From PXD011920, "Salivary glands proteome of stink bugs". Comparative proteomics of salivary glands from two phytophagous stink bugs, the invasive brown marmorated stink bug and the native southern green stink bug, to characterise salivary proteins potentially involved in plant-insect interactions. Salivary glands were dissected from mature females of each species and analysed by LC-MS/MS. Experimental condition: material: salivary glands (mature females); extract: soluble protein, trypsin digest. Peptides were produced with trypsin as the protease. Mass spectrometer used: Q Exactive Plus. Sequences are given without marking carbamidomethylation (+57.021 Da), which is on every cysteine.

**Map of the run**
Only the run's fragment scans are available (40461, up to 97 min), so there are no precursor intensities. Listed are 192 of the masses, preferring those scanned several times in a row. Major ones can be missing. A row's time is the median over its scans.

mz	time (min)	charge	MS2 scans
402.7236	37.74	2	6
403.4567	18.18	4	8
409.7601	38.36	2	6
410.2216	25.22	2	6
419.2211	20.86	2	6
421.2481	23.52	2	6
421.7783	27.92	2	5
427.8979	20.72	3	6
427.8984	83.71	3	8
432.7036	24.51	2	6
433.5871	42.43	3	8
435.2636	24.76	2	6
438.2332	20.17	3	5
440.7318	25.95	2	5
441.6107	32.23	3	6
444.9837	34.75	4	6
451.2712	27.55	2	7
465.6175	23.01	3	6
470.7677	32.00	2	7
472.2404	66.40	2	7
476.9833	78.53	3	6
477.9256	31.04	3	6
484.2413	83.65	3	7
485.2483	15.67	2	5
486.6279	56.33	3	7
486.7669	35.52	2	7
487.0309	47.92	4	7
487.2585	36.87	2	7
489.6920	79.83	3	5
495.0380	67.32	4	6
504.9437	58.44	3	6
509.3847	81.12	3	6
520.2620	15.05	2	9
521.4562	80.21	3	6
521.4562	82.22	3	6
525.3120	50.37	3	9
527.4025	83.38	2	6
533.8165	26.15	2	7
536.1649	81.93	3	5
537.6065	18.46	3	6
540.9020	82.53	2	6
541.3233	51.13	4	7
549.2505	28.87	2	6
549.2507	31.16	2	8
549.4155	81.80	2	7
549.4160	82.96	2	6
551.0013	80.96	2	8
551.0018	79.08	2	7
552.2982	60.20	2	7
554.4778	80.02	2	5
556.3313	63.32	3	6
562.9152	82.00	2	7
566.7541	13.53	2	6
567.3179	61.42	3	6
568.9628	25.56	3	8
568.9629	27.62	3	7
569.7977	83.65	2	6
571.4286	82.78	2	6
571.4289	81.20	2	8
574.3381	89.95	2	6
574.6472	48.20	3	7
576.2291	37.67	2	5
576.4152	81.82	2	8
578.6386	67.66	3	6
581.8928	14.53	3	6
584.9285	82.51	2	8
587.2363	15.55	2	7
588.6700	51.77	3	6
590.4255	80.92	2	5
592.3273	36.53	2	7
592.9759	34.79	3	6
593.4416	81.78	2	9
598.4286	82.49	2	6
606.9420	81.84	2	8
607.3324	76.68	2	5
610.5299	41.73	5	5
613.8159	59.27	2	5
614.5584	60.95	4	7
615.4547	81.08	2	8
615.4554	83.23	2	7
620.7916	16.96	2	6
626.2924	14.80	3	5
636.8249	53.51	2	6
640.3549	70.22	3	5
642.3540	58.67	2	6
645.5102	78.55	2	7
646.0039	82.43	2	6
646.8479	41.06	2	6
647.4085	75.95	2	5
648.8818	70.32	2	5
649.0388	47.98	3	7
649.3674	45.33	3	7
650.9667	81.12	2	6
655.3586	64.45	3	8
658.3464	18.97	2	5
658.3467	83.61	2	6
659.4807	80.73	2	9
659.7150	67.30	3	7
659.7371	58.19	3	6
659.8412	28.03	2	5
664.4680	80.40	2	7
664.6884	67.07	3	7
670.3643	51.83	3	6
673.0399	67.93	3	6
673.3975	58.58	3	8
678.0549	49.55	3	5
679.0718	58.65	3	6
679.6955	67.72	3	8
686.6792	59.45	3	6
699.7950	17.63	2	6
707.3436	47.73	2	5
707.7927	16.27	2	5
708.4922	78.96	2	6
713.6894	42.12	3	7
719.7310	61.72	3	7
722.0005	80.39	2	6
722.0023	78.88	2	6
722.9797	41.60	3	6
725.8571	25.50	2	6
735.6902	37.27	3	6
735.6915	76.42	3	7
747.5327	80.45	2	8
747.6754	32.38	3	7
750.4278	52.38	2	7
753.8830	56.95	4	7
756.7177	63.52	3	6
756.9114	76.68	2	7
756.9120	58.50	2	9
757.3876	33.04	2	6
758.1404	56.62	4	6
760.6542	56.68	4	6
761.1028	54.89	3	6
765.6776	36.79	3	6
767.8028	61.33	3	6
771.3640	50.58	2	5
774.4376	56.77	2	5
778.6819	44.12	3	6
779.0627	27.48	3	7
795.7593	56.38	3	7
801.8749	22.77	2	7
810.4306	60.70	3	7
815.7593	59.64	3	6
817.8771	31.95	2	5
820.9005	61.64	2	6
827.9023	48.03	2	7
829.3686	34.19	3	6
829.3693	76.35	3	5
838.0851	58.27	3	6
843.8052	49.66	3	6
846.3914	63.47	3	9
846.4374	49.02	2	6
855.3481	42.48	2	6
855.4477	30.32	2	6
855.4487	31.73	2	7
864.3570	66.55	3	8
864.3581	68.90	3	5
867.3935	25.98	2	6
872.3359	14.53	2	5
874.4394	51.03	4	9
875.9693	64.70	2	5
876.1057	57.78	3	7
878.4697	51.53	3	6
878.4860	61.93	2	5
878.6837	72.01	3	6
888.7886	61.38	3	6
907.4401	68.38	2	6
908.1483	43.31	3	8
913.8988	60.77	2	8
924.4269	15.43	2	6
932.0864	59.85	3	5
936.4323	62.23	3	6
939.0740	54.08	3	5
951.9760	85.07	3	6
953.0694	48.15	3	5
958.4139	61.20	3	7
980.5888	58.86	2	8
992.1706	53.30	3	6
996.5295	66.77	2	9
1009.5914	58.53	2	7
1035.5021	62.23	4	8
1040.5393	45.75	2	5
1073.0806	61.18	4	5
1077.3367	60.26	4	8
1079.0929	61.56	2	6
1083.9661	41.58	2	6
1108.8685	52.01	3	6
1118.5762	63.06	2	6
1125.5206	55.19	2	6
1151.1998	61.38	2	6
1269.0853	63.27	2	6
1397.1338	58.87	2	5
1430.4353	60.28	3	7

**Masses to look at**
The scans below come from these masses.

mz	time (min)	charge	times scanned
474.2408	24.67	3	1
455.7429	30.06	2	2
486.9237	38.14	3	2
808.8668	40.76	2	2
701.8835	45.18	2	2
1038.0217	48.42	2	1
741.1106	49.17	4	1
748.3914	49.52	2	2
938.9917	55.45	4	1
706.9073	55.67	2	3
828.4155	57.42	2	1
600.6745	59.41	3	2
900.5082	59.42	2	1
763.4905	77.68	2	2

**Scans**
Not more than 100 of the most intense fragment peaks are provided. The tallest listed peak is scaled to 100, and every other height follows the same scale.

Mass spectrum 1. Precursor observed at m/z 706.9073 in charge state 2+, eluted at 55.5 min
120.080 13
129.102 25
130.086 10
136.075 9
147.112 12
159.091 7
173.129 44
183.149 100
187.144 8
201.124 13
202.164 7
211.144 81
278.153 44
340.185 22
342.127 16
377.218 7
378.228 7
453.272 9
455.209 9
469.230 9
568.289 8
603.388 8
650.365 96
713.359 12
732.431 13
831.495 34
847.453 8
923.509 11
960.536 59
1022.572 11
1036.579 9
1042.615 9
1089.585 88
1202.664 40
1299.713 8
Ion assignments: 147.112 y1 +K; 278.153 y2 +M; 377.218 y3 +V; 603.388 y5 +LL; 732.431 y6 +E; 831.495 y7 +V; 960.536 y8 +E; 1089.585 y9 +E; 1202.664 y10 +I; 1299.713 y11 +P; 650.365 y11 2+; 211.144 b2 +LP; 453.272 b4 +IE; 923.509 b8; 1036.579 b9 +L; 129.102 y1-H2O; 130.086 y1-NH3; 183.149 a2; 340.185 internal-PIE; 469.230 internal-PIEE
Peptide call: LPIEEVELLVMK, 99%

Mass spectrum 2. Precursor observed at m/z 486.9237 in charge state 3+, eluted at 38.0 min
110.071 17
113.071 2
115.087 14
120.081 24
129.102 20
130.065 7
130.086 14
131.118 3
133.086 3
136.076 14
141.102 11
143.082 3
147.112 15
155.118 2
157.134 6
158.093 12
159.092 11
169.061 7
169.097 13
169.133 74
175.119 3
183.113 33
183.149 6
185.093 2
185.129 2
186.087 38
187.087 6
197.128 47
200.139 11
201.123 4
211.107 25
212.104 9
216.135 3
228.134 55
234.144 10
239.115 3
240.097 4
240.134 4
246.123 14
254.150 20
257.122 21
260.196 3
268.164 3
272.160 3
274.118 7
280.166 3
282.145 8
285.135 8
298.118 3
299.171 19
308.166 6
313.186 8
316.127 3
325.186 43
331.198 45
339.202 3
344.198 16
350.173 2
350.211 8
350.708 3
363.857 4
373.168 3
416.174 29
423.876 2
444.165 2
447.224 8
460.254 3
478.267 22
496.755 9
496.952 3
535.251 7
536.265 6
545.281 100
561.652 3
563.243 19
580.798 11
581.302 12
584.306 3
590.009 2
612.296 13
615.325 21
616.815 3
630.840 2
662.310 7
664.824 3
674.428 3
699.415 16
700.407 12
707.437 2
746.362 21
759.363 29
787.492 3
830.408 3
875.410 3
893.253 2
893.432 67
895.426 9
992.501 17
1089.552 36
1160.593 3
Ion assignments: 147.112 y1 +K; 234.144 y2 +S; 331.198 y3 +P; 478.267 y4 +F; 615.325 y5 +H; 308.166 y5 2+; 746.362 y6 +M; 893.432 y7 +F; 447.224 y7 2+; 992.501 y8 +V; 496.755 y8 2+; 1089.552 y9 +P; 545.281 y9 2+; 1160.593 y10 +A; 580.798 y10 2+; 228.134 b2 +LN; 299.171 b3 +A; 129.102 y1-H2O; 130.086 y1-NH3; 216.135 y2-H2O; 313.186 y3-H2O; 460.254 y4-H2O; 664.824 y12-NH3 2+; 211.107 b2-NH3; 282.145 b3-NH3; 200.139 a2; 115.087 internal-AA-CO; 141.102 internal-AP-CO; 143.082 internal-AA; 158.093 internal-NA-CO; 169.097 internal-AP; 169.133 internal-PV-CO; 185.093 internal-PS; 186.087 internal-NA; 197.128 internal-PV; 240.134 internal-AAP; 257.122 internal-NAA; 268.164 internal-APV; 285.135 internal-HF; 339.202 internal-AAPV; 344.198 internal-PVF; 416.174 internal-FMH; 563.243 internal-FMHF; 612.296 internal-PVFMH; 759.363 internal-PVFMHF; 110.071 Imm-H; 120.081 Imm-F; 581.302 y10 2+ 13C
Peptide call: LNAAPVFMHFPSK, 99%

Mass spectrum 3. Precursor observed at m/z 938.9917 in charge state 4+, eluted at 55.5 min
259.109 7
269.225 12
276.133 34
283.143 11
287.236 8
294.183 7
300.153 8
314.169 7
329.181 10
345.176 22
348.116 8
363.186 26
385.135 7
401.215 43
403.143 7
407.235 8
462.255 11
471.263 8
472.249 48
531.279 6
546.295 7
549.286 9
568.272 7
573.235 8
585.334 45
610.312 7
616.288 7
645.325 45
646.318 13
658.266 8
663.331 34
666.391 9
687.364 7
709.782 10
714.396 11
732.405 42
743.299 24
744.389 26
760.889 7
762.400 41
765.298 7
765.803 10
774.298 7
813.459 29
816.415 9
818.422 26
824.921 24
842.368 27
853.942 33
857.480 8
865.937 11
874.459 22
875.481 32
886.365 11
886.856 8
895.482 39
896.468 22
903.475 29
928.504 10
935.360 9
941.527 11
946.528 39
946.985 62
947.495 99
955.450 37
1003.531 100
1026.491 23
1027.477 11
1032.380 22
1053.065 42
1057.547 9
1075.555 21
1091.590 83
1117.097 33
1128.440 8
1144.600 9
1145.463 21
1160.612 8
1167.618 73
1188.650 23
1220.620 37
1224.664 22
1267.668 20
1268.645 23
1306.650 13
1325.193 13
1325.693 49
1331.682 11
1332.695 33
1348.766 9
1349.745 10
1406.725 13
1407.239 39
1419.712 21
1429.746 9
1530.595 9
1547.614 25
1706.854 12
Ion assignments: 401.215 y3 +PER; 472.249 y4 +A; 585.334 y5 +L; 732.405 y6 +F; 1091.590 y9 +PVY; 546.295 y9 2+; 1220.620 y10 +E; 818.422 y14 2+; 1706.854 y15 +A; 853.942 y15 2+; 903.475 y16 2+ +V; 946.985 y17 2+ +S; 1003.531 y18 2+ +I; 1053.065 y19 2+ +V; 1117.097 y20 2+ +Q; 1167.618 y21 2+ +T; 1267.668 y23 2+ +SL; 1325.193 y24 2+ +D; 1406.725 y25 2+ +Y; 276.133 b2 +FQ; 714.396 b6; 813.459 b7 +V; 407.235 b7 2+; 941.527 b8 +Q; 471.263 b8 2+; 610.312 b10 2+ +YD; 1306.650 b11 +S; 1419.712 b12 +L; 760.889 b13 2+ +T; 824.921 b14 2+ +Q; 874.459 b15 2+ +V; 1331.682 b24 2+; 1429.746 b26 2+ +PV; 259.109 b2-NH3; 462.255 b8-H2O 2+; 816.415 b14-NH3 2+; 865.937 b15-NH3 2+; 329.181 internal-TQV; 345.176 internal-TDK; 947.495 y17 2+ 13C; 1407.239 y25 2+ 13C
Peptide call: FQKPVNVQYDSLTQVISVAATDKEPVYFLAPER, 99%

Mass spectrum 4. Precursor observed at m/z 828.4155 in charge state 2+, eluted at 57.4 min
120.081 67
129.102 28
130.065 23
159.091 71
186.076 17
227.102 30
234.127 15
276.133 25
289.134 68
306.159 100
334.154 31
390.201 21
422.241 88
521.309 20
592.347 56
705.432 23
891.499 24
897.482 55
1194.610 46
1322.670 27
Ion assignments: 422.241 y3 +FQK; 521.309 y4 +V; 592.347 y5 +A; 705.432 y6 +I; 891.499 y7 +W; 1194.610 y10 +STD; 1322.670 y11 +Q; 334.154 b2 +WF; 129.102 y1-H2O; 306.159 a2; 276.133 internal-FQ; 120.081 Imm-F; 159.091 Imm-W
Peptide call: WFQSTDWIAVFQK, 99%

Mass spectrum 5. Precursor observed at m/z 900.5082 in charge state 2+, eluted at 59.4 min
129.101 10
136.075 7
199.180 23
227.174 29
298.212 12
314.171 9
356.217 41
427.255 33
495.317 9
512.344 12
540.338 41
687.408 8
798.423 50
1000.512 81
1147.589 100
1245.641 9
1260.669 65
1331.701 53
Ion assignments: 798.423 y6; 1000.512 y8 +TT; 1147.589 y9 +F; 1260.669 y10 +L; 1331.701 y11 +A; 227.174 b2 +LL; 356.217 b3 +E; 540.338 b5 +LA; 199.180 a2; 512.344 a5; 298.212 internal-LAL; 314.171 internal-ELA; 427.255 internal-LELA
Peptide call: LLELALFTTPFHLER, 99%

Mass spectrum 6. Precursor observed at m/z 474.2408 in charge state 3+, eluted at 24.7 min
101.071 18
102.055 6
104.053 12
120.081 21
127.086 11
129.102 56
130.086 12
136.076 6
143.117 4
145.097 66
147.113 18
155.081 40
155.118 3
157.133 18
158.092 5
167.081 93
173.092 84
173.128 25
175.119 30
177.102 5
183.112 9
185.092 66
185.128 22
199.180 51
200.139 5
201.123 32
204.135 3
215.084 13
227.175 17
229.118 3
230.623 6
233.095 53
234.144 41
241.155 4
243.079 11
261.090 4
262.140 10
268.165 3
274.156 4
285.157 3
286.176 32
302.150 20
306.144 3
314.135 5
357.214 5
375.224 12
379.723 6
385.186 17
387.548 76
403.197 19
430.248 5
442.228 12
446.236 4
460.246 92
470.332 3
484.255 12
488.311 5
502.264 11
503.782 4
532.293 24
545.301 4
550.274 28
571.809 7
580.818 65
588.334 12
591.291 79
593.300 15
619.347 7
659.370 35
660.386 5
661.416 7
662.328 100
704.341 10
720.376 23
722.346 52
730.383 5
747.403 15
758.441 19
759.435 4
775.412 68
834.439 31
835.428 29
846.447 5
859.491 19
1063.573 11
Ion assignments: 147.113 y1 +K; 234.144 y2 +S; 230.623 y4 2+ +PE; 588.334 y5 +K; 659.370 y6 +A; 758.441 y7 +V; 379.723 y7 2+; 859.491 y8 +T; 430.248 y8 2+; 503.782 y9 2+ +F; 1063.573 y10 +G; 532.293 y10 2+; 580.818 y11 2+ +P; 387.548 y11 3+; 261.090 b2 +EM; 129.102 y1-H2O; 130.086 y1-NH3; 173.092 y3-H2O 2+; 442.228 y4-H2O; 571.809 y11-H2O 2+; 243.079 b2-H2O; 102.055 a1; 233.095 a2; 302.150 internal-PGF; 306.144 internal-GFT; 314.135 internal-PES; 403.197 internal-PGFT; 502.264 internal-PGFTV; 104.053 Imm-M; 120.081 Imm-F
Peptide call: EMPGFTVAKPESK, 99%

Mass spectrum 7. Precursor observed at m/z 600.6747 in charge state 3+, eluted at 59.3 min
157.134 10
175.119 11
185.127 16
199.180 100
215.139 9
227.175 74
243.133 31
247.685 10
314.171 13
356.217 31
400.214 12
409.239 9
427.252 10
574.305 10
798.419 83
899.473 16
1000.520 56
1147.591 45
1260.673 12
The same neutral mass as scan 5, at another charge and at about the same time. The peaks in common include that scan's b2, b3, y6, y8, y9 and y10.
Ion assignments: 175.119 y1 +R; 798.419 y6; 899.473 y7 +T; 1000.520 y8 +T; 1147.591 y9 +F; 1260.673 y10 +L; 227.175 b2 +LL; 356.217 b3 +E; 199.180 a2; 157.134 internal-LA-CO; 185.127 internal-LA; 215.139 internal-LE-CO; 243.133 internal-LE; 314.171 internal-ELA; 427.252 internal-LELA
Peptide call: LLELALFTTPFHLER, 99%

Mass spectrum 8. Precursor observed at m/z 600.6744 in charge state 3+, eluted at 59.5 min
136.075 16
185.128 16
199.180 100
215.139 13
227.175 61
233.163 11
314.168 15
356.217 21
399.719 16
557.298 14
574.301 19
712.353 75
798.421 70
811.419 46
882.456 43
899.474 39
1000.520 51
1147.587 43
The same neutral mass as scan 5, at another charge and at about the same time. Shared peaks include scan 5's b2, b3, y6, y8 and y9.
Ion assignments: 798.421 y6; 399.719 y6 2+; 899.474 y7 +T; 1000.520 y8 +T; 1147.587 y9 +F; 574.301 y9 2+; 227.175 b2 +LL; 356.217 b3 +E; 882.456 y7-NH3; 199.180 a2; 185.128 internal-LA; 314.168 internal-ELA
Peptide call: LLELALFTTPFHLER, 90%

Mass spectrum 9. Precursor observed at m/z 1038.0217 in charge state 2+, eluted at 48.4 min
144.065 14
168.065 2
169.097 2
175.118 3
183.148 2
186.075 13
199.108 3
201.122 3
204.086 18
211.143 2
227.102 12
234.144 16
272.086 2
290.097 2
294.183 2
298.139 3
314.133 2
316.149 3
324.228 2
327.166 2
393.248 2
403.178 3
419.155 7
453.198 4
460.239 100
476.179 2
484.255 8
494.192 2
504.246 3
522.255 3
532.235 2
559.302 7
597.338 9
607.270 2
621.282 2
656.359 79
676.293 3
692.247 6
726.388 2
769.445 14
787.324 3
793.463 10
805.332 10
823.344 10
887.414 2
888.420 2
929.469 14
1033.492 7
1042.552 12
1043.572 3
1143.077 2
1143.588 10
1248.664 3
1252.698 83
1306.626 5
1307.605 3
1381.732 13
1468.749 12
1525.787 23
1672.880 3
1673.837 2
Ion assignments: 234.144 y2 +SK; 460.239 y4 +PE; 559.302 y5 +V; 656.359 y6 +P; 769.445 y7 +I; 929.469 y8 +C; 1042.552 y9 +L; 1252.698 y11 +PI; 1381.732 y12 +E; 1468.749 y13 +S; 1525.787 y14 +G; 1672.880 y15 +F; 201.122 b2 +IS; 316.149 b3 +D; 403.178 b4 +S; 607.270 b6 +FG; 823.344 b8 +SE; 1033.492 b10 +PI; 298.139 b3-H2O; 532.235 b5-H2O; 676.293 b7-H2O; 805.332 b8-H2O; 183.148 internal-PI-CO; 199.108 internal-EP-CO; 211.143 internal-PI; 227.102 internal-EP; 272.086 internal-SDS-H2O; 290.097 internal-SDS; 314.133 internal-SEP; 324.228 internal-PIL; 484.255 internal-PILC; 597.338 internal-PILCI
Peptide call: ISDSFGSEPILCIPVPESK, 99%

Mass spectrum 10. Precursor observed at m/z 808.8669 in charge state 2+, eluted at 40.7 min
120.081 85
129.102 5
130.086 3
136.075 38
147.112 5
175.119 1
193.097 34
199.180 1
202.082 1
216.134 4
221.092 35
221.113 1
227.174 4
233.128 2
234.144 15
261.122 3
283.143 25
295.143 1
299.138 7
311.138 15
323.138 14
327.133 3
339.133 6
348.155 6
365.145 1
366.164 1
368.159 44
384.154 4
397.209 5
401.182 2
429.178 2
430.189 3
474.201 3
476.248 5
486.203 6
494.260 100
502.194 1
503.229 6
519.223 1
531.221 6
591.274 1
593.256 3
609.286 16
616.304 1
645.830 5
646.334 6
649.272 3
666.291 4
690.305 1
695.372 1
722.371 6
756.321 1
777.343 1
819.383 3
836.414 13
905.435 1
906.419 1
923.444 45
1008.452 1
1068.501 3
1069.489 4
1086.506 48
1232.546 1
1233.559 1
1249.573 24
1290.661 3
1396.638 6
Ion assignments: 147.112 y1 +K; 234.144 y2 +S; 397.209 y3 +Y; 494.260 y4 +P; 609.286 y5 +D; 722.371 y6 +L; 836.414 y7 +N; 923.444 y8 +S; 1086.506 y9 +Y; 1249.573 y10 +Y; 1396.638 y11 +F; 221.092 b2 +GY; 368.159 b3 +F; 531.221 b4 +Y; 1008.452 b8; 129.102 y1-H2O; 130.086 y1-NH3; 216.134 y2-H2O; 476.248 y4-H2O; 591.274 y5-H2O; 819.383 y7-NH3; 905.435 y8-H2O; 906.419 y8-NH3; 1068.501 y9-H2O; 1069.489 y9-NH3; 1232.546 y10-NH3; 690.305 y11-NH3 2+; 193.097 a2; 503.229 a4; 202.082 internal-SN; 233.128 internal-PY-CO; 261.122 internal-PY; 283.143 internal-YF-CO; 299.138 internal-YY-CO; 311.138 internal-YF; 327.133 internal-YY; 348.155 internal-PYS; 365.145 internal-YSN; 430.189 internal-SNLD; 474.201 internal-YFY; 120.081 Imm-F; 136.075 Imm-Y; 1233.559 y10-NH3 13C
Peptide call: GYFYYSNLDPYSK, 99%

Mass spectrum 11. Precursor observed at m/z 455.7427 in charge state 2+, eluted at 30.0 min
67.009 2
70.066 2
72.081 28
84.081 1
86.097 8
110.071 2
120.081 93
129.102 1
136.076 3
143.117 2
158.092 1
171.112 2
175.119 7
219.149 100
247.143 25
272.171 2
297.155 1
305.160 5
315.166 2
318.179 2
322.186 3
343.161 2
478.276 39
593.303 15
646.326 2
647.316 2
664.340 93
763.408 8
Ion assignments: 175.119 y1 +R; 322.186 y2 +F; 478.276 y4 +GV; 593.303 y5 +D; 297.155 y5 2+; 664.340 y6 +A; 763.408 y7 +V; 247.143 b2 +FV; 318.179 b3 +A; 158.092 y1-NH3; 305.160 y2-NH3; 646.326 y6-H2O; 647.316 y6-NH3; 219.149 a2; 143.117 internal-VA-CO; 171.112 internal-VA; 343.161 internal-VADG; 72.081 Imm-V; 120.081 Imm-F
Peptide call: FVADGVFR, 99%

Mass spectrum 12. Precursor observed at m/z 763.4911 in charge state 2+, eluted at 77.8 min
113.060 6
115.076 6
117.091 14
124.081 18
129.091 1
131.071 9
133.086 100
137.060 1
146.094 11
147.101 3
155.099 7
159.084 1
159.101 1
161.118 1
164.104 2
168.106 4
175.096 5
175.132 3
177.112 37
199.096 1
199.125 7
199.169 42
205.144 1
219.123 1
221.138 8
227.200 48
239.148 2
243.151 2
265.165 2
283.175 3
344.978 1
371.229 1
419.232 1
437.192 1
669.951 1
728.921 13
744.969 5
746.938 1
Ion assignments: nothing assigned
Peptide call: no peptide assigned

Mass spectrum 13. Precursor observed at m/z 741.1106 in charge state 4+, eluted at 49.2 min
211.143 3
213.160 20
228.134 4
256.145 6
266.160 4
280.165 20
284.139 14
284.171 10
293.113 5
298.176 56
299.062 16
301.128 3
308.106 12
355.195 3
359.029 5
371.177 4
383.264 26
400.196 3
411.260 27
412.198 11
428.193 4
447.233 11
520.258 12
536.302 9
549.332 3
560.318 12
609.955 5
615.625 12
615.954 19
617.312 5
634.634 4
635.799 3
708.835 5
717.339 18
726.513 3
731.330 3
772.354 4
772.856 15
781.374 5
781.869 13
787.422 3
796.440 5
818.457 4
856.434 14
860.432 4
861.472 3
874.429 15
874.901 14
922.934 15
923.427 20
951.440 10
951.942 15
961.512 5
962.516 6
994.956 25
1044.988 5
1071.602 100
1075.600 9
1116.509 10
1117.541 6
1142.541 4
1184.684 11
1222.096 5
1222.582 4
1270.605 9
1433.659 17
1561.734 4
Ion assignments: nothing assigned
Peptide call: unidentified

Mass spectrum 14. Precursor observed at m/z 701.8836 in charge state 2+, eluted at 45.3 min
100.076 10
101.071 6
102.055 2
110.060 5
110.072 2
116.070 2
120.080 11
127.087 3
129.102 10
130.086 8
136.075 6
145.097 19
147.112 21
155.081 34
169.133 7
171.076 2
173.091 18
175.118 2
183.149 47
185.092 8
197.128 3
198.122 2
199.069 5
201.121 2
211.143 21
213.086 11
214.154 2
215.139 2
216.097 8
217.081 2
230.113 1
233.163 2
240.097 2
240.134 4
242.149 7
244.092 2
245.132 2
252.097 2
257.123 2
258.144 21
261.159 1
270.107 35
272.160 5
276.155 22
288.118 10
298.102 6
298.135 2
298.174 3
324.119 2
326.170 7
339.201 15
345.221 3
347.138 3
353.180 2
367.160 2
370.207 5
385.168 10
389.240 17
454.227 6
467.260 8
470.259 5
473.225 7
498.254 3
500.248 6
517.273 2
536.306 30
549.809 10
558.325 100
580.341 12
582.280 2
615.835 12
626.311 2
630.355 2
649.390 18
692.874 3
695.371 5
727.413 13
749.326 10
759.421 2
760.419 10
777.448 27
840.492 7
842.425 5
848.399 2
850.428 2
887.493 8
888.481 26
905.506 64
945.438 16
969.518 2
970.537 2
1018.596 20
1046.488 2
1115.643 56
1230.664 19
Ion assignments: 147.112 y1 +K; 276.155 y2 +E; 389.240 y3 +L; 536.306 y4 +F; 649.390 y5 +L; 777.448 y6 +Q; 905.506 y7 +Q; 1018.596 y8 +I; 1115.643 y9 +P; 558.325 y9 2+; 1230.664 y10 +D; 615.835 y10 2+; 173.091 b2 +AT; 288.118 b3 +D; 385.168 b4 +P; 498.254 b5 +I; 626.311 b6 +Q; 129.102 y1-H2O; 130.086 y1-NH3; 258.144 y2-H2O; 760.419 y6-NH3; 887.493 y7-H2O; 888.481 y7-NH3; 549.809 y9-NH3 2+; 155.081 b2-H2O; 270.107 b3-H2O; 367.160 b4-H2O; 850.428 b8-NH3; 145.097 a2; 470.259 a5; 692.874 parent-H2O 2+; 183.149 internal-PI-CO; 185.092 internal-DP-CO; 199.069 internal-TD-H2O; 211.143 internal-PI; 213.086 internal-DP; 214.154 internal-IQ-CO; 217.081 internal-TD; 233.163 internal-LF-CO; 242.149 internal-IQ; 257.123 internal-QQ; 261.159 internal-LF; 326.170 internal-DPI; 339.201 internal-PIQ; 370.207 internal-IQQ; 454.227 internal-DPIQ; 467.260 internal-PIQQ; 517.273 internal-QQLF; 580.341 internal-PIQQL; 727.413 internal-PIQQLF; 101.071 Imm-Q; 102.055 Imm-E; 120.080 Imm-F
Peptide call: ATDPIQQLFLEK, 99%

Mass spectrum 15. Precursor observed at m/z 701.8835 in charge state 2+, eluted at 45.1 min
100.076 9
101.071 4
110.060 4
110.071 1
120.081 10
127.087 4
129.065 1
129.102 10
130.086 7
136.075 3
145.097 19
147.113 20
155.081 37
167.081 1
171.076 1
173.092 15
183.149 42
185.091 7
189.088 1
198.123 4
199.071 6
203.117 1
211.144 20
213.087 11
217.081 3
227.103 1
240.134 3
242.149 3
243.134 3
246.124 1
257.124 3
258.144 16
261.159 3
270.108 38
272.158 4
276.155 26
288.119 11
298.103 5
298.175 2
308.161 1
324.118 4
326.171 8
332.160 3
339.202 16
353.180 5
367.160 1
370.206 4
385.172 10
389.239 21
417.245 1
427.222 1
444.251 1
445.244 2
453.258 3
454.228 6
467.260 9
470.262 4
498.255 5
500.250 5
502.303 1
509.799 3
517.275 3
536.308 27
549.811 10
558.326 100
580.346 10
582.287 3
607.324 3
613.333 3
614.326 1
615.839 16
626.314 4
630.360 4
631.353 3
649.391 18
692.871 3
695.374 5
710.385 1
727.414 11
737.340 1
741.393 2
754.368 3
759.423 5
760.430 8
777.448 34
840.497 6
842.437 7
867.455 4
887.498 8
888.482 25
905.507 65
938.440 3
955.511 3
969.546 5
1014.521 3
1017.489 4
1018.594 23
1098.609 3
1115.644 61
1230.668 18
Same precursor as scan 14 and at about the same time. Shared peaks include scan 14's y5, y6, y7, y8, y9, y9 2+, y10 and y10 2+.
Ion assignments: 147.113 y1 +K; 276.155 y2 +E; 389.239 y3 +L; 536.308 y4 +F; 649.391 y5 +L; 777.448 y6 +Q; 905.507 y7 +Q; 453.258 y7 2+; 1018.594 y8 +I; 509.799 y8 2+; 1115.644 y9 +P; 558.326 y9 2+; 1230.668 y10 +D; 615.839 y10 2+; 173.092 b2 +AT; 288.119 b3 +D; 385.172 b4 +P; 498.255 b5 +I; 626.314 b6 +Q; 754.368 b7 +Q; 867.455 b8 +L; 1014.521 b9 +F; 129.102 y1-H2O; 130.086 y1-NH3; 258.144 y2-H2O; 760.430 y6-NH3; 887.498 y7-H2O; 888.482 y7-NH3; 444.251 y7-H2O 2+; 1098.609 y9-NH3; 549.811 y9-NH3 2+; 607.324 y10-NH3 2+; 155.081 b2-H2O; 270.108 b3-H2O; 367.160 b4-H2O; 737.340 b7-NH3; 145.097 a2; 470.262 a5; 692.871 parent-H2O 2+; 183.149 internal-PI-CO; 185.091 internal-DP-CO; 189.088 internal-TD-CO; 199.071 internal-TD-H2O; 211.144 internal-PI; 213.087 internal-DP; 217.081 internal-TD; 242.149 internal-IQ; 243.134 internal-LE; 257.124 internal-QQ; 261.159 internal-LF; 326.171 internal-DPI; 339.202 internal-PIQ; 370.206 internal-IQQ; 454.228 internal-DPIQ; 467.260 internal-PIQQ; 502.303 internal-QLFL; 517.275 internal-QQLF; 580.346 internal-PIQQL; 727.414 internal-PIQQLF; 101.071 Imm-Q; 120.081 Imm-F
Peptide call: ATDPIQQLFLEK, 99%

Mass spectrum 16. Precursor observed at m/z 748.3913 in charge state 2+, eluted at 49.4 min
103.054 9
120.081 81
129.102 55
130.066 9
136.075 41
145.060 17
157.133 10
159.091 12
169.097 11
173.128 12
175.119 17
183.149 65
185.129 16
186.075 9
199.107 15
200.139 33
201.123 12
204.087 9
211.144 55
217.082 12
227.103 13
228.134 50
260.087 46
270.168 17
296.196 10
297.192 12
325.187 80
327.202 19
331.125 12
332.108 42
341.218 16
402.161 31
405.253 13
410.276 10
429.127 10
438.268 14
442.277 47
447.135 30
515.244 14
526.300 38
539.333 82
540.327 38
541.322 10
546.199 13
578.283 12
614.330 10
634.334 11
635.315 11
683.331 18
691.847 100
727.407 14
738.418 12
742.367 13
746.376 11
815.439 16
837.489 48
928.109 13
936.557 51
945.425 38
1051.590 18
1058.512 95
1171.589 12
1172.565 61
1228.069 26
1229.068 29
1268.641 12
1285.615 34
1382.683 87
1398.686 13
Ion assignments: nothing assigned
Peptide call: not identified

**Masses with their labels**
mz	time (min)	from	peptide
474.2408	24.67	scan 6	EMPGFTVAKPESK
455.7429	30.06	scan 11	FVADGVFR
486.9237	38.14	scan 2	LNAAPVFMHFPSK
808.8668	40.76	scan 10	GYFYYSNLDPYSK
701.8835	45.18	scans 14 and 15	ATDPIQQLFLEK
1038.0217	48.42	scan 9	ISDSFGSEPILCIPVPESK
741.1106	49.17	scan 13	unassigned
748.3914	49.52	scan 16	unassigned
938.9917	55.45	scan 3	FQKPVNVQYDSLTQVISVAATDKEPVYFLAPER
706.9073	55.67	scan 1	LPIEEVELLVMK
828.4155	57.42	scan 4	WFQSTDWIAVFQK
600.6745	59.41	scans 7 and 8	LLELALFTTPFHLER
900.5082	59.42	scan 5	LLELALFTTPFHLER
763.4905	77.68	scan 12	unassigned